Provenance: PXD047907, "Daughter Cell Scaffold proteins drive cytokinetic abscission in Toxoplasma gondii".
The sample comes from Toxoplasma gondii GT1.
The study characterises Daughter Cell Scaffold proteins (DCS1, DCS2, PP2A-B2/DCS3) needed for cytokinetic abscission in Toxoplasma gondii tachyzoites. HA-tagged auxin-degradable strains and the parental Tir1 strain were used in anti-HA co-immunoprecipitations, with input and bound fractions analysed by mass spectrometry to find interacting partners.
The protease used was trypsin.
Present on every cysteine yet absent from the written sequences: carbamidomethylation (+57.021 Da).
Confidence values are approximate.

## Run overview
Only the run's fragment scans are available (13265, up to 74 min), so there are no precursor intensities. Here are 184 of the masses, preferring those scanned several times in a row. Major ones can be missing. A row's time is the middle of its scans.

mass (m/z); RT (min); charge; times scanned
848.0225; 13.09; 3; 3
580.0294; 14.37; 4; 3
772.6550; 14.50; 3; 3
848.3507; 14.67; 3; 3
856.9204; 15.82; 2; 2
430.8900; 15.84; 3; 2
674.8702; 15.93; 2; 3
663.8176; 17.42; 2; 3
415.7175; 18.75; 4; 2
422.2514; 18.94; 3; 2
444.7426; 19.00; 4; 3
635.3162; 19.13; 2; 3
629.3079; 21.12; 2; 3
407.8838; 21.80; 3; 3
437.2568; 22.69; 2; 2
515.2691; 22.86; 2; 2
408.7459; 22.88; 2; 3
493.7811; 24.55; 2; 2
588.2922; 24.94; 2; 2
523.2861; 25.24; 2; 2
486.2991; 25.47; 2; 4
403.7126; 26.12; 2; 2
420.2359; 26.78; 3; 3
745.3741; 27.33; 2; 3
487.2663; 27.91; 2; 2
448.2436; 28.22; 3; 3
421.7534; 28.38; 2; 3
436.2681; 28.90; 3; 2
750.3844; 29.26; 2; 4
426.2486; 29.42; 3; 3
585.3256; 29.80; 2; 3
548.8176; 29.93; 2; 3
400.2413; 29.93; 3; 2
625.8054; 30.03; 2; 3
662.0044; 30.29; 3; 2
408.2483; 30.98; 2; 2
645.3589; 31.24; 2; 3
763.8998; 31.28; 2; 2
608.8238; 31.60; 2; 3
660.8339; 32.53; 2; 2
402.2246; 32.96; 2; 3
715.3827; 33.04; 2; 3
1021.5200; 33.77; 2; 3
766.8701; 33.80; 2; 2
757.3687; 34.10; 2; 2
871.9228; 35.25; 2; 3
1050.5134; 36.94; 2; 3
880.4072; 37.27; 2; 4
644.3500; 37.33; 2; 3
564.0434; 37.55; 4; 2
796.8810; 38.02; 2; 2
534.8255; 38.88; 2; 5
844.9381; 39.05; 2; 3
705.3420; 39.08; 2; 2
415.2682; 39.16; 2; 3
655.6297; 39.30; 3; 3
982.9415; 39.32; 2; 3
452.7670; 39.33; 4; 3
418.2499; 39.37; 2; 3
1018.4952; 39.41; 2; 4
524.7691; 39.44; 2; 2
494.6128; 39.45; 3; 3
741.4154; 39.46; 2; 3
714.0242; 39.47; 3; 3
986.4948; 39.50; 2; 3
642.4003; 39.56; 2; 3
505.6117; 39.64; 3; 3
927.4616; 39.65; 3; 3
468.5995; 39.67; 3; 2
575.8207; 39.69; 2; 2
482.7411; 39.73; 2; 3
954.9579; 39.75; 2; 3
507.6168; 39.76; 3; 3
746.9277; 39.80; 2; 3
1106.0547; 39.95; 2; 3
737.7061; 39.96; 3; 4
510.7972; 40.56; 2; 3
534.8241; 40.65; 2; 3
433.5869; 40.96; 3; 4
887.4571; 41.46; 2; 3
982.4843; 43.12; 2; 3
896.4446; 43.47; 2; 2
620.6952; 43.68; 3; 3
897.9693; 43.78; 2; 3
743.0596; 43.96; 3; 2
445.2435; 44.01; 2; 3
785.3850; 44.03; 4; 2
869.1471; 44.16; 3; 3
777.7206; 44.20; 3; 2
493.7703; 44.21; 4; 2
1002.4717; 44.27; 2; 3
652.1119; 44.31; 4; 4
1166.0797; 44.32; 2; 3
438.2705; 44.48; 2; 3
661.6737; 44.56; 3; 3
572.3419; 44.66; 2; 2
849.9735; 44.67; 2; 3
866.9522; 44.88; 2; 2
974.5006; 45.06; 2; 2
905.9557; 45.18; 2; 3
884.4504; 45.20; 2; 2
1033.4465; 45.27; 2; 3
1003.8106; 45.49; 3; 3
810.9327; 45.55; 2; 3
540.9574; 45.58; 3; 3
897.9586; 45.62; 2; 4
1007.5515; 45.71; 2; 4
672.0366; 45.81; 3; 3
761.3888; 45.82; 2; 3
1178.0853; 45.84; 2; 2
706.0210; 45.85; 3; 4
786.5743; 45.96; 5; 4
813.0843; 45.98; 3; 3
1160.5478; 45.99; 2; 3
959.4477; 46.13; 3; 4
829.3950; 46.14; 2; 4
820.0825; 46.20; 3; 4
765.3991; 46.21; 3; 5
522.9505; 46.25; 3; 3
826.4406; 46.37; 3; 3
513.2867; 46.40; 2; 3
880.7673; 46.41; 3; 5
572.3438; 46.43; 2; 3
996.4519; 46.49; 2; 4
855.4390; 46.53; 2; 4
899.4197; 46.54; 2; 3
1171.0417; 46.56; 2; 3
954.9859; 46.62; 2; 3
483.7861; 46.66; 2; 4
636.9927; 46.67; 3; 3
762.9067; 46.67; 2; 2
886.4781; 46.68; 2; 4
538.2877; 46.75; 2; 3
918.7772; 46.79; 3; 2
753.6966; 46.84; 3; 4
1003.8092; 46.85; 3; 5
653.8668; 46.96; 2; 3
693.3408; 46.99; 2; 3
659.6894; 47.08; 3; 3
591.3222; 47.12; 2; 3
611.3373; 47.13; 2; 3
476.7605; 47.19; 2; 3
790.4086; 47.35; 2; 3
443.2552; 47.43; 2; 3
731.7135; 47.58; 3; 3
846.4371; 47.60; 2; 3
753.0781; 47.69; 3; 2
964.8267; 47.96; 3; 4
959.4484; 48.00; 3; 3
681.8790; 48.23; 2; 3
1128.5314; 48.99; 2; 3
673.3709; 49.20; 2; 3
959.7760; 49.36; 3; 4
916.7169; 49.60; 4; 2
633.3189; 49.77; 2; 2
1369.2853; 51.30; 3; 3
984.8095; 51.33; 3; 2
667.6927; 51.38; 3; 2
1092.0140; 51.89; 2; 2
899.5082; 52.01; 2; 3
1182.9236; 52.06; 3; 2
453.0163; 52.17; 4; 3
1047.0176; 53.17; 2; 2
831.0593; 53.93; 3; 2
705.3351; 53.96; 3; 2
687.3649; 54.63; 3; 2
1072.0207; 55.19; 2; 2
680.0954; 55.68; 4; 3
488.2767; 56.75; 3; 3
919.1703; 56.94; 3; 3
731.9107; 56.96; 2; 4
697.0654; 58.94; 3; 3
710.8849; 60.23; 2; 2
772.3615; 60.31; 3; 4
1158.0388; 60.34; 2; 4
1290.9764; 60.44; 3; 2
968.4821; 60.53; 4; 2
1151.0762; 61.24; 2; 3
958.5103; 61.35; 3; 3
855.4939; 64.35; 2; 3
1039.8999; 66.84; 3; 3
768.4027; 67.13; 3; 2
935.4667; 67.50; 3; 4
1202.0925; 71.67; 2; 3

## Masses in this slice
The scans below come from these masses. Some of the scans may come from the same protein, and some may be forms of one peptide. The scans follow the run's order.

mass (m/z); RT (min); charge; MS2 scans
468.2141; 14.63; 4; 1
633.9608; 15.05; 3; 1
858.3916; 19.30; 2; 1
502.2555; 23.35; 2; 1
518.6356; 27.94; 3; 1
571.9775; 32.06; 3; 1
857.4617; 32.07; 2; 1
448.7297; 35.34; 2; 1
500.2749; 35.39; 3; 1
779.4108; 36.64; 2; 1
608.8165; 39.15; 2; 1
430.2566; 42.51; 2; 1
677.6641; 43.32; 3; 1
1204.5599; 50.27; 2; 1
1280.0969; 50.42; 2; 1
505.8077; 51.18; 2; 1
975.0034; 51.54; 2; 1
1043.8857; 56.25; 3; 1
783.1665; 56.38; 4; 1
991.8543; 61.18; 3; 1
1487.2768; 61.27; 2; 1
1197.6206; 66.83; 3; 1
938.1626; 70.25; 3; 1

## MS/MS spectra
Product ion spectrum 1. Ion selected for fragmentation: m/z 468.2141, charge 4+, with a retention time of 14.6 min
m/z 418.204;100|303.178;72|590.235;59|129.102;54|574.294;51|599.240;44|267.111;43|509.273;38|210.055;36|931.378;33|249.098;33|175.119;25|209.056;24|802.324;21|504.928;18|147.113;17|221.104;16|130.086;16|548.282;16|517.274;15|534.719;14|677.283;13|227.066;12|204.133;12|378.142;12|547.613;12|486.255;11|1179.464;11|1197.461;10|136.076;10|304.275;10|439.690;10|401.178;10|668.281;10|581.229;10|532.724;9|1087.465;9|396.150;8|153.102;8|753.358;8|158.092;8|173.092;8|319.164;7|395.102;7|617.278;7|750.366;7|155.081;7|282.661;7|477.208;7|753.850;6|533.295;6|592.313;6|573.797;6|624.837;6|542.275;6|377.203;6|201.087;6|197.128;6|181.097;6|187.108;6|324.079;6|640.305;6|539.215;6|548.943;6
Assigned peaks:
* 175.119 = y(1) +R
* 303.178 = y(3) +GA
* 418.204 = y(4) +D
* 517.274 = y(5) +V
* 574.294 = y(6) +G
* 267.111 = b(2) +EH
* 396.150 = b(3) +E
* 477.208 = b(9)²⁺
* 1197.461 = b(11) +ED
* 599.240 = b(11)²⁺
* 677.283 = b(13)²⁺ +VG
* 158.092 = y(1)-NH3
* 401.178 = y(4)-NH3
* 249.098 = b(2)-H2O
* 378.142 = b(3)-H2O
* 439.690 = b(8)-H2O²⁺
* 532.724 = b(10)-H2O²⁺
* 1179.464 = b(11)-H2O
* 590.235 = b(11)-H2O²⁺
* 668.281 = b(13)-H2O²⁺
* 173.092 = int(AE-CO)
* 201.087 = int(AE)
Best hit: EHESGRAEGEDVGVDGAR
Match confidence: almost certain, 99%
Protein: HECT-domain (Ubiquitin-transferase) domain-containing protein (TGGT1_291980, S7W439)

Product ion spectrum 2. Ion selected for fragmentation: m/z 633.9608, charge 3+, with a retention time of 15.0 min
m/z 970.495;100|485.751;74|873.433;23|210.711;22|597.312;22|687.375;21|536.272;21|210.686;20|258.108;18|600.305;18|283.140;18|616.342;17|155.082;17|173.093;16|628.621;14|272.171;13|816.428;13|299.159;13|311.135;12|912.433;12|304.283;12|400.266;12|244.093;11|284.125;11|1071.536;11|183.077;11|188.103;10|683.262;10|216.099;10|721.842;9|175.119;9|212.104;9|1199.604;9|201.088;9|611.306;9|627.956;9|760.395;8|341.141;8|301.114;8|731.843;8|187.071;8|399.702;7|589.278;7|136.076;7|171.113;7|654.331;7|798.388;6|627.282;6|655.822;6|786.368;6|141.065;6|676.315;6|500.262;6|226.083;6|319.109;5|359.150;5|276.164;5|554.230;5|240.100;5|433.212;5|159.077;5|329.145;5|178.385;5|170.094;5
Assigned peaks:
* 175.119 = y(1) +R
* 272.171 = y(2) +P
* 400.266 = y(3) +K
* 616.342 = y(5) +SE
* 687.375 = y(6) +A
* 816.428 = y(7) +E
* 873.433 = y(8) +G
* 970.495 = y(9) +P
* 485.751 = y(9)²⁺
* 1071.536 = y(10) +T
* 536.272 = y(10)²⁺
* 1199.604 = y(12) +GA
* 600.305 = y(12)²⁺
* 721.842 = y(14)²⁺ +NE
* 786.368 = y(15)²⁺ +E
* 201.088 = b(2) +EA
* 258.108 = b(3) +G
* 329.145 = b(4) +A
* 399.702 = y(7)-H2O²⁺
* 655.822 = y(13)-H2O²⁺
* 183.077 = b(2)-H2O
* 240.100 = b(3)-H2O
* 311.135 = b(4)-H2O
* 683.262 = b(7)-H2O
* 173.093 = a(2)
* 627.956 = parent-H2O³⁺
* 141.065 = int(AS-H2O)
* 155.082 = int(PG)
* 159.077 = int(AS)
* 187.071 = int(EG)
* 216.099 = int(EN-CO)
* 226.083 = int(EN-H2O)
* 244.093 = int(EN)
* 284.125 = int(PGE)
* 301.114 = int(NEG)
Best hit: EAGAENEGATPGEASEKPR
Match confidence: almost certain, 99%
Protein: HECT-domain (Ubiquitin-transferase) domain-containing protein (TGGT1_291980, S7W439)

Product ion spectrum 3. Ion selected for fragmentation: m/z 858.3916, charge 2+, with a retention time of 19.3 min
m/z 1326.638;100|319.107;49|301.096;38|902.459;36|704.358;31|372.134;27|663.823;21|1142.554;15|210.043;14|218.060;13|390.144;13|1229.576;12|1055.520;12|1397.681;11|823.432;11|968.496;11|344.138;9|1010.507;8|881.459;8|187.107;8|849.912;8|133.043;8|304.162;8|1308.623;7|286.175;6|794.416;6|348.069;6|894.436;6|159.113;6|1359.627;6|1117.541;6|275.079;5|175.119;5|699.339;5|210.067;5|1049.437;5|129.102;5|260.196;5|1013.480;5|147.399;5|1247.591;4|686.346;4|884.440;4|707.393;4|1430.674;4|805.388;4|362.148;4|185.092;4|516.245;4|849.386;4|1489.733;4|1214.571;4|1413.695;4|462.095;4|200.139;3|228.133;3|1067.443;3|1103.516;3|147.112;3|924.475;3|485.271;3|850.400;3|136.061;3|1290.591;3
Assigned peaks:
* 147.112 = y(1) +K
* 260.196 = y(2) +L
* 707.393 = y(7)
* 794.416 = y(8) +S
* 881.459 = y(9) +S
* 968.496 = y(10) +S
* 1055.520 = y(11) +S
* 1142.554 = y(12) +S
* 1229.576 = y(13) +S
* 1326.638 = y(14) +P
* 663.823 = y(14)²⁺
* 1397.681 = y(15) +A
* 699.339 = y(15)²⁺
* 218.060 = b(2) +CG
* 319.107 = b(3) +T
* 390.144 = b(4) +A
* 129.102 = y(1)-H2O
* 1308.623 = y(14)-H2O
* 301.096 = b(3)-H2O
* 372.134 = b(4)-H2O
* 133.043 = a(1)
* 362.148 = a(4)
* 849.386 = parent-H2O²⁺
* 159.113 = int(SV-CO)
* 185.092 = int(PS)
* 187.107 = int(SV)
Best hit: CGTAPSSSSSSSSSSVLK
Match confidence: almost certain, 99%
Protein: Putative splicesome-associated protein (TGGT1_221950, S7ULB8)

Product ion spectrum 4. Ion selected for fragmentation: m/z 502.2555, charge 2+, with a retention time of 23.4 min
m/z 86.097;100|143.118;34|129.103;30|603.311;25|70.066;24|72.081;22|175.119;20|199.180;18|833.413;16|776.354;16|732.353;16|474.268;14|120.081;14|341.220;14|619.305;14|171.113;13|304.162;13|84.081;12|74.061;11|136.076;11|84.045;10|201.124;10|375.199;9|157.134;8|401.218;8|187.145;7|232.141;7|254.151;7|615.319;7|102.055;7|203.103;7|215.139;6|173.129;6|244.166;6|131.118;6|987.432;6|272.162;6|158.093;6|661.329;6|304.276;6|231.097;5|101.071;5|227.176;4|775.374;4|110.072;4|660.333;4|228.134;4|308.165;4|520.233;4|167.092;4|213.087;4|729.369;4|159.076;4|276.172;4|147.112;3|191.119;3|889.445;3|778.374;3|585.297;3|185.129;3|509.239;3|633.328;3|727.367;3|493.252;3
Assigned peaks:
* 175.119 = y(1) +R
* 304.162 = y(2) +E
* 375.199 = y(3) +A
* 474.268 = y(4) +V
* 603.311 = y(5) +E
* 732.353 = y(6) +E
* 171.113 = b(2) +GL
* 272.162 = b(3) +T
* 158.093 = y(1)-NH3
* 585.297 = y(5)-H2O
* 254.151 = b(3)-H2O
* 143.118 = a(2)
* 244.166 = a(3)
* 493.252 = parent-H2O²⁺
* 187.145 = int(LT-CO)
* 203.103 = int(TE-CO)
* 213.087 = int(TE-H2O)
* 215.139 = int(LT)
* 231.097 = int(TE)
* 72.081 = imm(V)
* 74.061 = imm(T)
* 84.045 = imm(E-H2O)
* 86.097 = imm(L/I)
* 102.055 = imm(E)
Best hit: GLTEEVAER
Match confidence: almost certain, 99%
Protein: Putative splicesome-associated protein (TGGT1_221950, S7ULB8)

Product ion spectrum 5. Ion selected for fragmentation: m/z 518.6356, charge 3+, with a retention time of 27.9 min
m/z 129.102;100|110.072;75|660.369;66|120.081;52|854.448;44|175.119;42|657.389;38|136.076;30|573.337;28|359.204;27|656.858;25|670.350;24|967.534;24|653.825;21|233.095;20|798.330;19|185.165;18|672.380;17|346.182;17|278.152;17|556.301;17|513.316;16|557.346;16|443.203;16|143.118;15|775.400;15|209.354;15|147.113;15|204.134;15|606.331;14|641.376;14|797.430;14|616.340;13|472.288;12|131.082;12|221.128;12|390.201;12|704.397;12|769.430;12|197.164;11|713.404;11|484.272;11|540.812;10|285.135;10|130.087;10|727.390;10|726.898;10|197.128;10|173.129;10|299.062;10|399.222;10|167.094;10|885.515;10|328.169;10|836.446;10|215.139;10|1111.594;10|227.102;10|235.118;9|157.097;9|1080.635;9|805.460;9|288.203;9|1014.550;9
Assigned peaks:
* 175.119 = y(1) +R
* 359.204 = y(3) +PS
* 472.288 = y(4) +L
* 573.337 = y(5) +T
* 660.369 = y(6) +S
* 797.430 = y(7) +H
* 399.222 = y(7)²⁺
* 854.448 = y(8) +G
* 967.534 = y(9) +L
* 484.272 = y(9)²⁺
* 540.812 = y(10)²⁺ +L
* 606.331 = y(11)²⁺ +M
* 656.858 = y(12)²⁺ +T
* 713.404 = y(13)²⁺ +L
* 836.446 = y(8)-H2O
* 704.397 = y(13)-H2O²⁺
* 328.169 = int(LTM-H2O)
* 346.182 = int(LTM)
* 110.072 = imm(H)
Best hit: KLTMLLGHSTLPSR
Match confidence: almost certain, 99%
Protein: Putative eukaryotic initiation factor-3 subunit 10 (TGGT1_201680, S7WB14)

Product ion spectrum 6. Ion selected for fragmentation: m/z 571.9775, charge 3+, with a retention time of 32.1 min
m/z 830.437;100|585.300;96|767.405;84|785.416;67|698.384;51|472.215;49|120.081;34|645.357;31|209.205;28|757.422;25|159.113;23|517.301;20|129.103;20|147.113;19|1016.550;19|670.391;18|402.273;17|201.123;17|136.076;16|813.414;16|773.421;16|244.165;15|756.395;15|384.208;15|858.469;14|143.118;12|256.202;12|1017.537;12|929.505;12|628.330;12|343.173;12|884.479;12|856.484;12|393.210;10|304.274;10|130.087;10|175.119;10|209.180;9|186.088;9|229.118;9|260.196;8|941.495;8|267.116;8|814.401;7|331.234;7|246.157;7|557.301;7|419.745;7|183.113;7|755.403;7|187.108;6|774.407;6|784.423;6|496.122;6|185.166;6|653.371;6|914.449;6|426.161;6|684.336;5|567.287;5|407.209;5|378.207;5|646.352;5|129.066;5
Assigned peaks:
* 147.113 = y(1) +K
* 260.196 = y(2) +L
* 331.234 = y(3) +A
* 402.273 = y(4) +A
* 517.301 = y(5) +D
* 645.357 = y(6) +Q
* 773.421 = y(7) +Q
* 830.437 = y(8) +G
* 929.505 = y(9) +V
* 343.173 = b(3) +RAD
* 472.215 = b(4) +E
* 585.300 = b(5) +L
* 698.384 = b(6) +L
* 785.416 = b(7) +S
* 393.210 = b(7)²⁺
* 884.479 = b(8) +V
* 129.103 = y(1)-H2O
* 130.087 = y(1)-NH3
* 628.330 = y(6)-NH3
* 755.403 = y(7)-H2O
* 756.395 = y(7)-NH3
* 378.207 = y(7)-H2O²⁺
* 813.414 = y(8)-NH3
* 407.209 = y(8)-NH3²⁺
* 567.287 = b(5)-H2O
* 767.405 = b(7)-H2O
* 384.208 = b(7)-H2O²⁺
* 557.301 = a(5)
* 670.391 = a(6)
* 757.422 = a(7)
* 856.484 = a(8)
* 159.113 = int(SV-CO)
* 183.113 = int(LS-H2O)
* 186.088 = int(GQ)
* 187.108 = int(SV)
* 201.123 = int(LS)
Best hit: RADELLSVGQQDAALK
Match confidence: almost certain, 99%
Protein: Putative eukaryotic initiation factor-3 subunit 10 (TGGT1_201680, S7WB14)

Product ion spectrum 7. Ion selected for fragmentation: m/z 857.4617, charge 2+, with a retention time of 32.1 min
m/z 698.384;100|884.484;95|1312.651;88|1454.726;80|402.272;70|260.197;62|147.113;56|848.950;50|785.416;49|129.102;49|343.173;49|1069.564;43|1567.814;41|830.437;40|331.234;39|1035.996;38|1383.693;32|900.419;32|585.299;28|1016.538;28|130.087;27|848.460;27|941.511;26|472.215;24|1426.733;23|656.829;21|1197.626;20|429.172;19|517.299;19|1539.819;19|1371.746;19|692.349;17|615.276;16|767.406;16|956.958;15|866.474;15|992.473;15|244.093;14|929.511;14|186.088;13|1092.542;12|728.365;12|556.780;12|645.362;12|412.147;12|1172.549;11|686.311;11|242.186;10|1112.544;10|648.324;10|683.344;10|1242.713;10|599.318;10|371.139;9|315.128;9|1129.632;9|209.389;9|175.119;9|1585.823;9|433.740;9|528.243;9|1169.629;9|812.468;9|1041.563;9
Same neutral mass as scan 6, in a different charge state and at about the same time. Recurring here: scan 6's y(1), y(2), y(3), y(4), y(5), y(6), y(8) and y(9).
Assigned peaks:
* 147.113 = y(1) +K
* 260.197 = y(2) +L
* 331.234 = y(3) +A
* 402.272 = y(4) +A
* 517.299 = y(5) +D
* 645.362 = y(6) +Q
* 830.437 = y(8) +GQ
* 929.511 = y(9) +V
* 1016.538 = y(10) +S
* 1129.632 = y(11) +L
* 1242.713 = y(12) +L
* 1371.746 = y(13) +E
* 343.173 = b(3) +RAD
* 472.215 = b(4) +E
* 585.299 = b(5) +L
* 698.384 = b(6) +L
* 785.416 = b(7) +S
* 884.484 = b(8) +V
* 941.511 = b(9) +G
* 1069.564 = b(10) +Q
* 1197.626 = b(11) +Q
* 599.318 = b(11)²⁺
* 1312.651 = b(12) +D
* 656.829 = b(12)²⁺
* 1383.693 = b(13) +A
* 692.349 = b(13)²⁺
* 1454.726 = b(14) +A
* 1567.814 = b(15) +L
* 129.102 = y(1)-H2O
* 130.087 = y(1)-NH3
* 242.186 = y(2)-H2O
* 767.406 = b(7)-H2O
* 866.474 = b(8)-H2O
* 433.740 = b(8)-H2O²⁺
* 683.344 = b(13)-H2O²⁺
* 1041.563 = a(10)
* 1169.629 = a(11)
* 1426.733 = a(14)
* 1539.819 = a(15)
* 848.460 = parent-H2O²⁺
* 848.950 = parent-NH3²⁺
* 186.088 = int(GQ)
* 244.093 = int(QD)
* 315.128 = int(QDA)
* 429.172 = int(GQQD)
Best hit: RADELLSVGQQDAALK
Match confidence: almost certain, 99%
Protein: Putative eukaryotic initiation factor-3 subunit 10 (TGGT1_201680, S7WB14)

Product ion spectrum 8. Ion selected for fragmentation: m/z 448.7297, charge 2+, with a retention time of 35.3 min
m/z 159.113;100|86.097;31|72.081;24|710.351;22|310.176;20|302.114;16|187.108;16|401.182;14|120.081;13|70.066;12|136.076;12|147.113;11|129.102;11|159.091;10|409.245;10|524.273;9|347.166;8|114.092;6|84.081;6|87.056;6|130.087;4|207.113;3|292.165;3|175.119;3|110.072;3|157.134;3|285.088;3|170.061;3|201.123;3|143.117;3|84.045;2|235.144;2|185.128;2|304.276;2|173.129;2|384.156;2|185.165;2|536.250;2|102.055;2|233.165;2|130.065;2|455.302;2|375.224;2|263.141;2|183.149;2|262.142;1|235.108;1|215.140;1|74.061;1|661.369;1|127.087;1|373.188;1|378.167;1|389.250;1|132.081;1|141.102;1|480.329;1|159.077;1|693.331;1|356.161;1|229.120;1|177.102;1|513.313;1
Assigned peaks:
* 147.113 = y(1) +K
* 310.176 = y(2) +Y
* 409.245 = y(3) +V
* 524.273 = y(4) +D
* 710.351 = y(5) +W
* 187.108 = b(2) +SV
* 373.188 = b(3) +W
* 129.102 = y(1)-H2O
* 130.087 = y(1)-NH3
* 292.165 = y(2)-H2O
* 693.331 = y(5)-NH3
* 347.166 = y(5)-NH3²⁺
* 159.113 = a(2)
* 235.144 = int(VY-CO)
* 263.141 = int(VY)
* 302.114 = int(WD)
* 378.167 = int(DVY)
* 401.182 = int(VWD)
* 72.081 = imm(V)
* 84.081 = imm(K-NH3)
* 136.076 = imm(Y)
* 159.091 = imm(W)
Best hit: SVWDVYK
Match confidence: almost certain, 99%
Protein: Putative eukaryotic initiation factor-3 subunit 10 (TGGT1_201680, S7WB14)

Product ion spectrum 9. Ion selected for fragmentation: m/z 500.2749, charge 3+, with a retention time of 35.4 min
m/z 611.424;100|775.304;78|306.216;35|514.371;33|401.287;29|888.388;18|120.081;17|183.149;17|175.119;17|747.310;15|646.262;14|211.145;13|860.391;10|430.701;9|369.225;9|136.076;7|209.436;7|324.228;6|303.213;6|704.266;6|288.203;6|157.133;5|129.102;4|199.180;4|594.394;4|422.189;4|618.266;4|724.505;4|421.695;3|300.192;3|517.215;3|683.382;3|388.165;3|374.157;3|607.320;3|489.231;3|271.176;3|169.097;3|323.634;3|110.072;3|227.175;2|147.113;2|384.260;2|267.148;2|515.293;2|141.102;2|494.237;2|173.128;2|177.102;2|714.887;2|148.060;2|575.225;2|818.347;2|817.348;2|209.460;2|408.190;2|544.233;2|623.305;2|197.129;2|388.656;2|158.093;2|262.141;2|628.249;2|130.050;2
Assigned peaks:
* 175.119 = y(1) +R
* 288.203 = y(2) +I
* 401.287 = y(3) +L
* 514.371 = y(4) +L
* 611.424 = y(5) +P
* 306.216 = y(5)²⁺
* 724.505 = y(6) +L
* 517.215 = b(4)
* 646.262 = b(5) +E
* 323.634 = b(5)²⁺
* 775.304 = b(6) +E
* 888.388 = b(7) +L
* 158.093 = y(1)-NH3
* 271.176 = y(2)-NH3
* 384.260 = y(3)-NH3
* 594.394 = y(5)-NH3
* 628.249 = b(5)-H2O
* 618.266 = a(5)
* 747.310 = a(6)
* 860.391 = a(7)
* 183.149 = int(LP-CO)
* 199.180 = int(LL-CO)
* 211.145 = int(LP)
* 227.175 = int(LL)
* 324.228 = int(LPL)
* 544.233 = int(REEE)
* 575.225 = int(CREE)
Best hit: ACREEELPLLIR
Match confidence: almost certain, 99%
Protein: Putative eukaryotic initiation factor-3 subunit 10 (TGGT1_201680, S7WB14)

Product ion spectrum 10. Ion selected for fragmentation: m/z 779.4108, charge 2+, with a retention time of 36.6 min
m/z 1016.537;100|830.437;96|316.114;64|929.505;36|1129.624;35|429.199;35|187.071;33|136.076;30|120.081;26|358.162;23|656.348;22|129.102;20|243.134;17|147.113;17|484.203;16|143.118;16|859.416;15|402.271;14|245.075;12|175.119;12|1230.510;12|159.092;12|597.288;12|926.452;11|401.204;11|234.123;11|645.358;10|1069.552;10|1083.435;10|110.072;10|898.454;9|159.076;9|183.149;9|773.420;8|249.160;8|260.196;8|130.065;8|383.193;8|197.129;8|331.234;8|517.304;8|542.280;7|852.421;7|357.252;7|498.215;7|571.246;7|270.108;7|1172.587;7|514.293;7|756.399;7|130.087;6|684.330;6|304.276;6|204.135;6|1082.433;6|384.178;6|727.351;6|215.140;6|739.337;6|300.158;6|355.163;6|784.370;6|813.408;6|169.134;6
Relative to scan 7, the neutral mass is about 156.10 Da lighter. Shared peaks include that scan's y(3), y(4), y(5), y(6), y(8), y(9), y(10) and y(11). Moved by the same mass: scan 7's b(3) to 187.071 (b(2) here), b(4) to 316.114 (b(3) here), b(5) to 429.199 (b(4) here), b(6) to 542.280 (b(5) here).
Assigned peaks:
* 147.113 = y(1) +K
* 260.196 = y(2) +L
* 331.234 = y(3) +A
* 402.271 = y(4) +A
* 517.304 = y(5) +D
* 645.358 = y(6) +Q
* 773.420 = y(7) +Q
* 830.437 = y(8) +G
* 929.505 = y(9) +V
* 1016.537 = y(10) +S
* 1129.624 = y(11) +L
* 187.071 = b(2) +AD
* 316.114 = b(3) +E
* 429.199 = b(4) +L
* 542.280 = b(5) +L
* 129.102 = y(1)-H2O
* 130.087 = y(1)-NH3
* 813.408 = y(8)-NH3
* 159.076 = a(2)
* 401.204 = a(4)
* 215.140 = int(EL-CO)
* 243.134 = int(EL)
* 245.075 = int(DE)
* 358.162 = int(DEL)
Best hit: ADELLSVGQQDAALK
Match confidence: almost certain, 99%
Protein: Putative eukaryotic initiation factor-3 subunit 10 (TGGT1_201680, S7WB14)

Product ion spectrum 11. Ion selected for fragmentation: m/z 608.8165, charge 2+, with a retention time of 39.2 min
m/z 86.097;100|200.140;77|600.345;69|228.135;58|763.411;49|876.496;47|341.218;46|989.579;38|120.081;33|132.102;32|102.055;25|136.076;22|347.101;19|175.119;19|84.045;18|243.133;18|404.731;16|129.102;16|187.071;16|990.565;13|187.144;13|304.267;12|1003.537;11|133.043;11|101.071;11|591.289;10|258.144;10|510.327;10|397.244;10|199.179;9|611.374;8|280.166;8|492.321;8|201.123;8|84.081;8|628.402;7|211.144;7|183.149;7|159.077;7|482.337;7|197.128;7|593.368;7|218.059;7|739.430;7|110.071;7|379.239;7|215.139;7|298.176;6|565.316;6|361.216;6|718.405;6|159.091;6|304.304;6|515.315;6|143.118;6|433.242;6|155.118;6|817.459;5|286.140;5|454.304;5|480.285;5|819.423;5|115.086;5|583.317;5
Assigned peaks:
* 132.102 = y(1) +L
* 211.144 = b(2) +IP
* 510.327 = b(5) +VTV
* 611.374 = b(6) +T
* 739.430 = b(7) +Q
* 243.133 = y(2)-H2O
* 492.321 = b(5)-H2O
* 593.368 = b(6)-H2O
* 183.149 = a(2)
* 84.045 = imm(E-H2O)
* 86.097 = imm(L/I)
* 101.071 = imm(Q)
* 102.055 = imm(E)
* 133.043 = imm(C(cam))
Best hit: IPVTVTQCGEL
Match confidence: almost certain, 99%
Protein: Peptidyl-prolyl cis-trans isomerase (TGGT1_285760, A0A125YL72)

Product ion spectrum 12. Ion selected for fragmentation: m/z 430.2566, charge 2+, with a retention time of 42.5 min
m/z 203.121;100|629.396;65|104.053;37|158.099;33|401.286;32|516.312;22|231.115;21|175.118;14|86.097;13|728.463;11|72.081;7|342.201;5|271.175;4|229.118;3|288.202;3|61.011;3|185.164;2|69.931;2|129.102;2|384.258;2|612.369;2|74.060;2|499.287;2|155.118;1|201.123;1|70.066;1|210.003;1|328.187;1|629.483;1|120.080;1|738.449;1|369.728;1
Assigned peaks:
* 175.118 = y(1) +R
* 288.202 = y(2) +L
* 401.286 = y(3) +L
* 516.312 = y(4) +D
* 629.396 = y(5) +L
* 728.463 = y(6) +V
* 231.115 = b(2) +MV
* 271.175 = y(2)-NH3
* 384.258 = y(3)-NH3
* 499.287 = y(4)-NH3
* 612.369 = y(5)-NH3
* 203.121 = a(2)
* 201.123 = int(LD-CO)
* 229.118 = int(LD)
* 328.187 = int(VLD)
* 342.201 = int(LDL)
* 72.081 = imm(V)
* 86.097 = imm(L/I)
* 104.053 = imm(M)
Best hit: MVLDLLR
Match confidence: almost certain, 99%
Protein: Putative eukaryotic initiation factor-3 subunit 10 (TGGT1_201680, S7WB14)

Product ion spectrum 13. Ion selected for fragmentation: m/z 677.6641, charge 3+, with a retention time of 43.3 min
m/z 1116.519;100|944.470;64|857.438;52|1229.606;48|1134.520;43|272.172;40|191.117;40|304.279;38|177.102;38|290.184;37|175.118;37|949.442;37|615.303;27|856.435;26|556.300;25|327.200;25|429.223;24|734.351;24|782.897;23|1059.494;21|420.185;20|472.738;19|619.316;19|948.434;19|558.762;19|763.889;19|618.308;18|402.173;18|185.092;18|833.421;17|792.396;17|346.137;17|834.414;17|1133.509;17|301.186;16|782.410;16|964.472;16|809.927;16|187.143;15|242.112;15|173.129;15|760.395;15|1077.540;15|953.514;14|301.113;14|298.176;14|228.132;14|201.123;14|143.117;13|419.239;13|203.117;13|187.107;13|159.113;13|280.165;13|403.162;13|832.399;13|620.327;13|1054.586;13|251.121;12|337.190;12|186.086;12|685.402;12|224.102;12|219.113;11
Assigned peaks:
* 175.118 = y(1) +R
* 272.172 = y(2) +P
* 419.239 = y(3) +F
* 556.300 = y(4) +H
* 760.395 = y(6) +GF
* 857.438 = y(7) +P
* 429.223 = y(7)²⁺
* 944.470 = y(8) +S
* 472.738 = y(8)²⁺
* 1059.494 = y(9) +D
* 1116.519 = y(10) +G
* 558.762 = y(10)²⁺
* 1229.606 = y(11) +L
* 615.303 = y(11)²⁺
* 763.889 = y(14)²⁺ +PSL
* 792.396 = y(15)²⁺ +G
* 301.113 = b(4)
* 224.102 = int(GPS-H2O)
* 242.112 = int(GPS)
* 280.165 = int(PSL-H2O)
* 298.176 = int(PSL)
Best hit: GADGFGPSLLGDSPGFHFPR
Match confidence: almost certain, 99%
Protein: Dense granule protein GRA9 (TGGT1_251540, A0A125YWK4)

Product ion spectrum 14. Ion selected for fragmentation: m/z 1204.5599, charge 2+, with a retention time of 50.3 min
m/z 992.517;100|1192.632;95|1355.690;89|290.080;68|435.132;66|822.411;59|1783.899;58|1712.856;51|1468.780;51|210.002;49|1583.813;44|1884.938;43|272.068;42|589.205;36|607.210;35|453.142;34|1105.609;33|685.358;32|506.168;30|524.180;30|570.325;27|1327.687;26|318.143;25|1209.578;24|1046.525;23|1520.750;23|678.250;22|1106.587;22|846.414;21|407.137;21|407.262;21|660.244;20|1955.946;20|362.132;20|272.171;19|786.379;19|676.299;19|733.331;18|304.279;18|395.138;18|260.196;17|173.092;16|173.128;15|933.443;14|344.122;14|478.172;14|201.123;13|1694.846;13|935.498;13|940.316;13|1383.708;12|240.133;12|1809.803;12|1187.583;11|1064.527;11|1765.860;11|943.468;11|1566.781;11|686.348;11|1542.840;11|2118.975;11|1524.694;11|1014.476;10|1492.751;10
Assigned peaks:
* 260.196 = y(2) +LK
* 407.262 = y(3) +F
* 570.325 = y(4) +Y
* 685.358 = y(5) +D
* 822.411 = y(6) +H
* 935.498 = y(7) +L
* 992.517 = y(8) +G
* 1105.609 = y(9) +L
* 1192.632 = y(10) +S
* 1355.690 = y(11) +Y
* 1468.780 = y(12) +L
* 1583.813 = y(13) +D
* 1712.856 = y(14) +E
* 1783.899 = y(15) +A
* 1884.938 = y(16) +T
* 1955.946 = y(17) +A
* 290.080 = b(2) +EC
* 453.142 = b(3) +Y
* 524.180 = b(4) +A
* 1566.781 = y(13)-NH3
* 1694.846 = y(14)-H2O
* 1765.860 = y(15)-H2O
* 272.068 = b(2)-H2O
* 435.132 = b(3)-H2O
* 506.168 = b(4)-H2O
* 607.210 = b(5)-H2O
* 678.250 = b(6)-H2O
* 173.092 = int(AT)
* 173.128 = int(SL-CO)
* 201.123 = int(SL)
* 395.138 = int(CYA)
Best hit: ECYATAEDLYSLGLHDYFLK
Match confidence: almost certain, 99%
Protein: Putative eukaryotic initiation factor-3 subunit 10 (TGGT1_201680, S7WB14)

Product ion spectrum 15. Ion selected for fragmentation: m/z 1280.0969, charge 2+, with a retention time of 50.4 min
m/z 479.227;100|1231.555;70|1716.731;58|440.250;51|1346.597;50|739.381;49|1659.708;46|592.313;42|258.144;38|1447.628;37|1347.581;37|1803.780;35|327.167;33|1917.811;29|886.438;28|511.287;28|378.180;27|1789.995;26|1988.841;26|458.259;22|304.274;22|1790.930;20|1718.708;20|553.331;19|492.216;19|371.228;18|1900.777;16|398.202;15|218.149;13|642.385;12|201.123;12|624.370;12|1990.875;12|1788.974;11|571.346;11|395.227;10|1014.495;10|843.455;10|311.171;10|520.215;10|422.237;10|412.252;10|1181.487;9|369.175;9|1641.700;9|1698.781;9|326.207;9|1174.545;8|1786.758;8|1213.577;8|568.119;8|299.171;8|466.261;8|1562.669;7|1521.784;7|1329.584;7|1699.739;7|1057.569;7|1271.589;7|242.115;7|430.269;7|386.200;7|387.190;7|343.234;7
Assigned peaks:
* 218.149 = y(2) +AK
* 378.180 = y(3) +C
* 479.227 = y(4) +T
* 592.313 = y(5) +I
* 739.381 = y(6) +F
* 886.438 = y(7) +F
* 1014.495 = y(8) +Q
* 1174.545 = y(9) +C
* 1231.555 = y(10) +G
* 1346.597 = y(11) +N[Deamidated]
* 1447.628 = y(12) +T
* 1562.669 = y(13) +D
* 1659.708 = y(14) +P
* 1716.731 = y(15) +G
* 1803.780 = y(16) +S
* 1917.811 = y(17) +N
* 1988.841 = y(18) +A
* 258.144 = b(3) +SGL
* 371.228 = b(4) +L
* 458.259 = b(5) +S
* 571.346 = b(6) +L
* 642.385 = b(7) +A
* 843.455 = b(9) +NS
* 201.123 = y(2)-NH3
* 1641.700 = y(14)-H2O
* 1786.758 = y(16)-NH3
* 1900.777 = y(17)-NH3
* 440.250 = b(5)-H2O
* 553.331 = b(6)-H2O
* 624.370 = b(7)-H2O
* 343.234 = a(4)
* 1271.589 = parent-NH3²⁺
* 242.115 = int(SGP)
* 299.171 = int(LAN)
* 386.200 = int(SLAN)
Best hit: SGLLSLANSGPDTN[Deamidated]GCQFFITCAK
Match confidence: almost certain, 99%
Protein: Peptidyl-prolyl cis-trans isomerase (TGGT1_285760, A0A125YL72)

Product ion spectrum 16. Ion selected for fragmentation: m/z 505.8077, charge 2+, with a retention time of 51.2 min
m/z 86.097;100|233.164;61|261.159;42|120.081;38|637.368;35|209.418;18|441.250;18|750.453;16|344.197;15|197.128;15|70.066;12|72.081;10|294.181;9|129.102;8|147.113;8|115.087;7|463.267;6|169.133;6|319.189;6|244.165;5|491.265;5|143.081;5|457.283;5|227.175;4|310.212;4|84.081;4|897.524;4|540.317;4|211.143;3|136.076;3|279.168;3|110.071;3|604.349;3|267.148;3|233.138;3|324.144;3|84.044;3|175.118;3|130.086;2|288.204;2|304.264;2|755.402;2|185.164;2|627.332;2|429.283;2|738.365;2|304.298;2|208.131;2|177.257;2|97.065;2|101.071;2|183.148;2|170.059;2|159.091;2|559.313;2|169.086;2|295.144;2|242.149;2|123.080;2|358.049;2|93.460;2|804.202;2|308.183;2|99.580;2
Assigned peaks:
* 147.113 = y(1) +K
* 294.181 = y(2) +F
* 441.250 = y(3) +F
* 540.317 = y(4) +V
* 637.368 = y(5) +P
* 319.189 = y(5)²⁺
* 750.453 = y(6) +L
* 897.524 = y(7) +F
* 261.159 = b(2) +IF
* 129.102 = y(1)-H2O
* 130.086 = y(1)-NH3
* 233.164 = a(2)
* 169.133 = int(PV-CO)
* 183.148 = int(LP-CO)
* 197.128 = int(PV)
* 211.143 = int(LP)
* 267.148 = int(FF-CO)
* 295.144 = int(FF)
* 310.212 = int(LPV)
* 344.197 = int(PVF)
* 457.283 = int(FLPV)
* 491.265 = int(PVFF)
* 70.066 = imm(P)
* 72.081 = imm(V)
* 84.081 = imm(K-NH3)
* 86.097 = imm(L/I)
* 120.081 = imm(F)
Best hit: IFLPVFFK
Match confidence: almost certain, 99%
Protein: HECT-domain (Ubiquitin-transferase) domain-containing protein (TGGT1_291980, S7W439)

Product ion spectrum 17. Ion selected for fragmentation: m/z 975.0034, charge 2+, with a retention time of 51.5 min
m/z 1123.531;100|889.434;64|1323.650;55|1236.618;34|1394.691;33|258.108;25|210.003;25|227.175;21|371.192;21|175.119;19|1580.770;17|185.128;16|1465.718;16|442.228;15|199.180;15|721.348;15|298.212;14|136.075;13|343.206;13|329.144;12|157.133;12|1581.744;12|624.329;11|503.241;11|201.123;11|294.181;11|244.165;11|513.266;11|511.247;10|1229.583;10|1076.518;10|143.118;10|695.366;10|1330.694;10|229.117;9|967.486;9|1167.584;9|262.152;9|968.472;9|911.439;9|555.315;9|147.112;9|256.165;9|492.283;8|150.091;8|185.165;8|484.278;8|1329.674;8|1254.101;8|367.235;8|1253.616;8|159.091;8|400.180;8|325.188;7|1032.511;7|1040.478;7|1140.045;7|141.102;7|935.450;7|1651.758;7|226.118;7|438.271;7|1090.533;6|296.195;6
Assigned peaks:
* 175.119 = y(1) +R
* 343.206 = y(3) +PA
* 503.241 = y(4) +C
* 721.348 = y(6) +FA
* 889.434 = y(8) +PA
* 1123.531 = y(10) +FS
* 1236.618 = y(11) +L
* 1323.650 = y(12) +S
* 1394.691 = y(13) +A
* 1465.718 = y(14) +A
* 1580.770 = y(15) +D
* 1651.758 = y(16) +A
* 227.175 = b(2) +LL
* 298.212 = b(3) +A
* 484.278 = b(5) +AD
* 555.315 = b(6) +A
* 695.366 = b(8)-H2O
* 199.180 = a(2)
* 157.133 = int(LA-CO)
* 185.128 = int(LA)
* 201.123 = int(SL)
* 256.165 = int(LAA)
* 258.108 = int(AAD)
* 329.144 = int(AADA)
* 371.192 = int(LAAD)
Best hit: LLAADAASLFSPAFACPAR
Match confidence: almost certain, 99%
Protein: HECT-domain (Ubiquitin-transferase) domain-containing protein (TGGT1_291980, S7W439)

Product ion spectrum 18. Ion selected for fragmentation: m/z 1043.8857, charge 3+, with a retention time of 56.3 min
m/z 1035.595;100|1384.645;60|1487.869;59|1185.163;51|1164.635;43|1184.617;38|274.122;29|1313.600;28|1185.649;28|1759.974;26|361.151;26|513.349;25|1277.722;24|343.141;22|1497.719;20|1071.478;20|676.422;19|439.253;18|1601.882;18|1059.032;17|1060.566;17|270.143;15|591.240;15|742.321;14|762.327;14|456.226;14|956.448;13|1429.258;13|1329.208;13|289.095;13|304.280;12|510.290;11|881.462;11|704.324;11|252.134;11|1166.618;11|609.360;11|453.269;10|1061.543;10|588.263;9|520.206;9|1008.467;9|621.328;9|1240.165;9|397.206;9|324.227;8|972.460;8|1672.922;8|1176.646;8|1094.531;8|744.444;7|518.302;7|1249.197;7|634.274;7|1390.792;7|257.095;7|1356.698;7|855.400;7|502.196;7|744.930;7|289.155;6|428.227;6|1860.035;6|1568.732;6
Assigned peaks:
* 513.349 = y(4)
* 676.422 = y(5) +Y
* 1035.595 = y(8) +PYV
* 518.302 = y(8)²⁺
* 1164.635 = y(9) +E
* 1277.722 = y(10) +L
* 1390.792 = y(11) +L
* 1487.869 = y(12) +P
* 744.444 = y(12)²⁺
* 1601.882 = y(13) +N
* 1672.922 = y(14) +A
* 1759.974 = y(15) +S
* 274.122 = b(2) +LC
* 361.151 = b(3) +S
* 634.274 = b(5) +LC
* 762.327 = b(6) +Q
* 972.460 = b(8) +PL
* 1240.165 = y(22)-NH3²⁺
* 343.141 = b(3)-H2O
* 456.226 = b(4)-H2O
* 289.095 = int(CQ)
* 324.227 = int(PLL)
* 439.253 = int(PLLD)
* 453.269 = int(PLLE)
* 510.290 = int(PLLDA)
* 609.360 = int(PLLDAV)
Best hit: LCSLCQPLLDAVSANPLLEPYVYPLKR
Match confidence: almost certain, 99%
Protein: Putative eukaryotic initiation factor-3 subunit 10 (TGGT1_201680, S7WB14)

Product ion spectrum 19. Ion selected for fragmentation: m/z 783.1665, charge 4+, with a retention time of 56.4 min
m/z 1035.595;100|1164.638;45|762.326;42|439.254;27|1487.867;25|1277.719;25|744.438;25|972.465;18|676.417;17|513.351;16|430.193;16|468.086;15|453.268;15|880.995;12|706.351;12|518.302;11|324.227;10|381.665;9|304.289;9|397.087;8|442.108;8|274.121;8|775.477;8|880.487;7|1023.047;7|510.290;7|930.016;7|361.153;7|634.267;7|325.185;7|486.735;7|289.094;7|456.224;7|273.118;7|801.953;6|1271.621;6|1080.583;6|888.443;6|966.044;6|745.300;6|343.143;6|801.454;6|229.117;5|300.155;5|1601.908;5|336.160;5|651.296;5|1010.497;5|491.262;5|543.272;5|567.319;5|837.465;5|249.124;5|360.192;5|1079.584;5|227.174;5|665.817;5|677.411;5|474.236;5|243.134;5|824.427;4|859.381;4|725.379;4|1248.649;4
The same neutral mass as scan 18, in a different charge state and at about the same time. The peaks in common include scan 18's y(5), y(8), y(8)²⁺, y(9), y(10), y(12), y(12)²⁺ and y(13).
Assigned peaks:
* 513.351 = y(4)
* 676.417 = y(5) +Y
* 775.477 = y(6) +V
* 1035.595 = y(8) +PY
* 518.302 = y(8)²⁺
* 1164.638 = y(9) +E
* 1277.719 = y(10) +L
* 1487.867 = y(12) +PL
* 744.438 = y(12)²⁺
* 1601.908 = y(13) +N
* 801.454 = y(13)²⁺
* 880.487 = y(15)²⁺ +SA
* 930.016 = y(16)²⁺ +V
* 1023.047 = y(18)²⁺ +DA
* 1079.584 = y(19)²⁺ +L
* 274.121 = b(2) +LC
* 361.153 = b(3) +S
* 474.236 = b(4) +L
* 634.267 = b(5) +C
* 762.326 = b(6) +Q
* 859.381 = b(7) +P
* 972.465 = b(8) +L
* 1271.621 = b(11) +LDA
* 343.143 = b(3)-H2O
* 456.224 = b(4)-H2O
* 745.300 = b(6)-NH3
* 227.174 = int(LL)
* 229.117 = int(LD)
* 243.134 = int(LE)
* 273.118 = int(SAN)
* 289.094 = int(CQ)
* 300.155 = int(LDA)
* 324.227 = int(PLL)
* 325.185 = int(NPL)
* 360.192 = int(PYV)
* 439.254 = int(PLLD)
* 453.268 = int(PLLE)
* 510.290 = int(PLLDA)
* 801.953 = y(13)²⁺ iso1
* 880.995 = y(15)²⁺ iso1
Best hit: LCSLCQPLLDAVSANPLLEPYVYPLKR
Match confidence: almost certain, 99%
Protein: Putative eukaryotic initiation factor-3 subunit 10 (TGGT1_201680, S7WB14)

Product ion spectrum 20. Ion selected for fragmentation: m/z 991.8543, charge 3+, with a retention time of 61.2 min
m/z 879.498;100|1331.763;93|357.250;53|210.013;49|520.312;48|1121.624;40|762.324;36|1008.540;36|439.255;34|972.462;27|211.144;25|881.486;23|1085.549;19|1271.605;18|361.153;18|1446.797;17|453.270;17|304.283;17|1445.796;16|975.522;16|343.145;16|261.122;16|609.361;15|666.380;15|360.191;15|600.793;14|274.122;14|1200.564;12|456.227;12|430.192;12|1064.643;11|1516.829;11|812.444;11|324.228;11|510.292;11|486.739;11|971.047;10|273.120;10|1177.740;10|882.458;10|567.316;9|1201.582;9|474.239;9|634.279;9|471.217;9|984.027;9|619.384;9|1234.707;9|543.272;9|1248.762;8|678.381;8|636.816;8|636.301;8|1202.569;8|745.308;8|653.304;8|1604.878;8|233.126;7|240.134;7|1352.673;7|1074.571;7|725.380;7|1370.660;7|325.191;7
Against scan 18, this peptide measures about 156.09 Da lighter. Recurring here: that scan's b(2), b(3), b(5), b(6) and b(8). Moved by the same mass: that scan's y(4) to 357.250 (y(3) here), y(8) to 879.498 (y(7) here), y(9) to 1008.540 (y(8) here), y(10) to 1121.624 (y(9) here), y(11) to 1234.707 (y(10) here).
Assigned peaks:
* 357.250 = y(3) +PLK
* 520.312 = y(4) +Y
* 619.384 = y(5) +V
* 879.498 = y(7) +PY
* 1008.540 = y(8) +E
* 1121.624 = y(9) +L
* 1234.707 = y(10) +L
* 1331.763 = y(11) +P
* 666.380 = y(11)²⁺
* 1445.796 = y(12) +N
* 1516.829 = y(13) +A
* 274.122 = b(2) +LC
* 361.153 = b(3) +S
* 474.239 = b(4) +L
* 634.279 = b(5) +C
* 762.324 = b(6) +Q
* 972.462 = b(8) +PL
* 1085.549 = b(9) +L
* 1200.564 = b(10) +D
* 1271.605 = b(11) +A
* 1370.660 = b(12) +V
* 343.145 = b(3)-H2O
* 456.227 = b(4)-H2O
* 745.308 = b(6)-NH3
* 1352.673 = b(12)-H2O
* 211.144 = int(PL)
* 233.126 = int(PY-CO)
* 261.122 = int(PY)
* 273.120 = int(SAN)
* 324.228 = int(PLL)
* 360.191 = int(PYV)
* 439.255 = int(PLLD)
* 453.270 = int(PLLE)
* 510.292 = int(PLLDA)
* 609.361 = int(PLLDAV)
* 1446.797 = y(12) iso1
Best hit: LCSLCQPLLDAVSANPLLEPYVYPLK
Match confidence: almost certain, 99%
Protein: Putative eukaryotic initiation factor-3 subunit 10 (TGGT1_201680, S7WB14)

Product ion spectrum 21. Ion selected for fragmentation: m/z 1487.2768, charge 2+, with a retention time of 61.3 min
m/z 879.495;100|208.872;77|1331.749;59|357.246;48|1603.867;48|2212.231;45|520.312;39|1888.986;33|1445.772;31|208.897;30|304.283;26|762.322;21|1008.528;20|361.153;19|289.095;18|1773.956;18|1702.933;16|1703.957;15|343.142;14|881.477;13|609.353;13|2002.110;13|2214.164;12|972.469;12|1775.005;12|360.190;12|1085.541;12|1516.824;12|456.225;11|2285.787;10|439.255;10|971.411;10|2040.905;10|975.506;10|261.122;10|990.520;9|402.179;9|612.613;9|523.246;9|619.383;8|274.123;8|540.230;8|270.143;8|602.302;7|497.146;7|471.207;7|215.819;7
Same neutral mass as scan 20, at another charge and at about the same time. Shared peaks include that scan's b(9), y(3), y(4), y(5), y(7), y(8), y(11) and y(13).
Assigned peaks:
* 357.246 = y(3) +PLK
* 520.312 = y(4) +Y
* 619.383 = y(5) +V
* 879.495 = y(7) +PY
* 1008.528 = y(8) +E
* 1331.749 = y(11) +PLL
* 1516.824 = y(13) +AN
* 1603.867 = y(14) +S
* 1702.933 = y(15) +V
* 1773.956 = y(16) +A
* 1888.986 = y(17) +D
* 2002.110 = y(18) +L
* 2212.231 = y(20) +PL
* 274.123 = b(2) +LC
* 361.153 = b(3) +S
* 762.322 = b(6) +LCQ
* 972.469 = b(8) +PL
* 1085.541 = b(9) +L
* 990.520 = y(8)-H2O
* 343.142 = b(3)-H2O
* 456.225 = b(4)-H2O
* 261.122 = int(PY)
* 289.095 = int(CQ)
* 360.190 = int(PYV)
* 402.179 = int(LCQ)
* 439.255 = int(PLLD)
Best hit: LCSLCQPLLDAVSANPLLEPYVYPLK
Match confidence: almost certain, 99%
Protein: Putative eukaryotic initiation factor-3 subunit 10 (TGGT1_201680, S7WB14)

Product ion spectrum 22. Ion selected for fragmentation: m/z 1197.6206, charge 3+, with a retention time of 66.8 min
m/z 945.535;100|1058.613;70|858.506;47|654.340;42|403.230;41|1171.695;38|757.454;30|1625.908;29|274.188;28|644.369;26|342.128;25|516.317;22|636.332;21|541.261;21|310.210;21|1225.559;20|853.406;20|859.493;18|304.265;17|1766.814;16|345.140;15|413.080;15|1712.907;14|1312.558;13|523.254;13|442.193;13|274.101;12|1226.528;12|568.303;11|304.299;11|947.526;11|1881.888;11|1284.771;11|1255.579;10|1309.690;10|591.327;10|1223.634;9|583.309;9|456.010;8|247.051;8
Assigned peaks:
* 274.188 = y(2) +VR
* 403.230 = y(3) +E
* 516.317 = y(4) +I
* 644.369 = y(5) +Q
* 757.454 = y(6) +L
* 858.506 = y(7) +T
* 945.535 = y(8) +S
* 1058.613 = y(9) +L
* 1171.695 = y(10) +L
* 1284.771 = y(11) +L
* 1625.908 = y(14) +PED
* 274.101 = b(3) +SAD
* 345.140 = b(4) +A
* 442.193 = b(5) +P
* 541.261 = b(6) +V
* 654.340 = b(7) +L
* 523.254 = b(6)-H2O
* 636.332 = b(7)-H2O
* 310.210 = int(PVL)
* 342.128 = int(PED)
Best hit: SADAPVLPGQGLGDLDSVADSPEDLLLSTLQIEVR
Match confidence: highly likely, 90%
Protein: Putative eukaryotic initiation factor-3 subunit 10 (TGGT1_201680, S7WB14)

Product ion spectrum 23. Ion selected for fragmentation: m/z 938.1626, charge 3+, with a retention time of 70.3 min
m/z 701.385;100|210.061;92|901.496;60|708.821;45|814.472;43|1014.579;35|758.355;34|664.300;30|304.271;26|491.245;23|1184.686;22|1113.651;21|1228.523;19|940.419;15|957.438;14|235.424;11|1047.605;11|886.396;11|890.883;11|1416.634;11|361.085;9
Assigned peaks:
* 491.245 = y(5)
* 701.385 = y(7) +PI
* 814.472 = y(8) +I
* 901.496 = y(9) +S
* 1014.579 = y(10) +L
* 1113.651 = y(11) +V
* 1184.686 = y(12) +A
* 886.396 = b(8)
* 957.438 = b(9) +A
* 1416.634 = b(14)
* 940.419 = b(9)-NH3
* 1228.523 = b(12)-H2O
Best hit: NASQEDLQAMASVAVLAVLSIPISGAEK
Match confidence: highly likely, 90%
Protein: Putative eukaryotic initiation factor-3 subunit 10 (TGGT1_201680, S7WB14)

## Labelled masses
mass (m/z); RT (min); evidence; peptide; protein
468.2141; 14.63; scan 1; EHESGRAEGEDVGVDGAR; HECT-domain (Ubiquitin-transferase) domain-containing protein (S7W439)
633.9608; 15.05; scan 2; EAGAENEGATPGEASEKPR; HECT-domain (Ubiquitin-transferase) domain-containing protein (S7W439)
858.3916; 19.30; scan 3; CGTAPSSSSSSSSSSVLK; Putative splicesome-associated protein (S7ULB8)
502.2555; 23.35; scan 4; GLTEEVAER; Putative splicesome-associated protein (S7ULB8)
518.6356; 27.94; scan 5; KLTMLLGHSTLPSR; Putative eukaryotic initiation factor-3 subunit 10 (S7WB14)
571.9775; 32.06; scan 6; RADELLSVGQQDAALK; Putative eukaryotic initiation factor-3 subunit 10 (S7WB14)
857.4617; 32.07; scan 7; RADELLSVGQQDAALK; Putative eukaryotic initiation factor-3 subunit 10 (S7WB14)
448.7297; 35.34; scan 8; SVWDVYK; Putative eukaryotic initiation factor-3 subunit 10 (S7WB14)
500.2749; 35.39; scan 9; ACREEELPLLIR; Putative eukaryotic initiation factor-3 subunit 10 (S7WB14)
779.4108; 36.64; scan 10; ADELLSVGQQDAALK; Putative eukaryotic initiation factor-3 subunit 10 (S7WB14)
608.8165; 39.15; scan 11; IPVTVTQCGEL; Peptidyl-prolyl cis-trans isomerase (A0A125YL72)
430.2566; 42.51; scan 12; MVLDLLR; Putative eukaryotic initiation factor-3 subunit 10 (S7WB14)
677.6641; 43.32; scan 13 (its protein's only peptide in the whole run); GADGFGPSLLGDSPGFHFPR; Dense granule protein GRA9 (A0A125YWK4) (rests on one peptide)
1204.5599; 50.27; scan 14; ECYATAEDLYSLGLHDYFLK; Putative eukaryotic initiation factor-3 subunit 10 (S7WB14)
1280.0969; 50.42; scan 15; SGLLSLANSGPDTN[Deamidated]GCQFFITCAK; Peptidyl-prolyl cis-trans isomerase (A0A125YL72)
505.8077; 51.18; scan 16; IFLPVFFK; HECT-domain (Ubiquitin-transferase) domain-containing protein (S7W439)
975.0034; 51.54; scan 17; LLAADAASLFSPAFACPAR; HECT-domain (Ubiquitin-transferase) domain-containing protein (S7W439)
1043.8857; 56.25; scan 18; LCSLCQPLLDAVSANPLLEPYVYPLKR; Putative eukaryotic initiation factor-3 subunit 10 (S7WB14)
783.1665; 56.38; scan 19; LCSLCQPLLDAVSANPLLEPYVYPLKR; Putative eukaryotic initiation factor-3 subunit 10 (S7WB14)
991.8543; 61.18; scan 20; LCSLCQPLLDAVSANPLLEPYVYPLK; Putative eukaryotic initiation factor-3 subunit 10 (S7WB14)
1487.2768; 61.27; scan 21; LCSLCQPLLDAVSANPLLEPYVYPLK; Putative eukaryotic initiation factor-3 subunit 10 (S7WB14)
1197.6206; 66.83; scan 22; SADAPVLPGQGLGDLDSVADSPEDLLLSTLQIEVR; Putative eukaryotic initiation factor-3 subunit 10 (S7WB14)
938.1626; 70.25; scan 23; NASQEDLQAMASVAVLAVLSIPISGAEK; Putative eukaryotic initiation factor-3 subunit 10 (S7WB14)

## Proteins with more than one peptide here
- Scans 1, 2, 16 and 17: 4 peptides of HECT-domain (Ubiquitin-transferase) domain-containing protein (TGGT1_291980, S7W439). These scans cover residues 118-136, 1090-1097, 1835-1852 and 2560-2578 of its 4151 residues.
- Scans 3 and 4: 2 peptides of Putative splicesome-associated protein (TGGT1_221950, S7ULB8). These scans cover residues 34-51 and 210-218 of its 559 residues.
- Scans 5, 6, 7, 8, 9, 10, 12, 14, 18, 19, 20, 21, 22 and 23: 11 peptides of Putative eukaryotic initiation factor-3 subunit 10 (TGGT1_201680, S7WB14). These scans cover residues 13-28, 118-152, 165-178, 258-277, 334-361, 384-397, 433-459 and 740-751 of its 1031 residues.
- Scans 11 and 15: 2 peptides of Peptidyl-prolyl cis-trans isomerase (TGGT1_285760, A0A125YL72). These scans cover residues 139-162 and 201-211 of its 211 residues.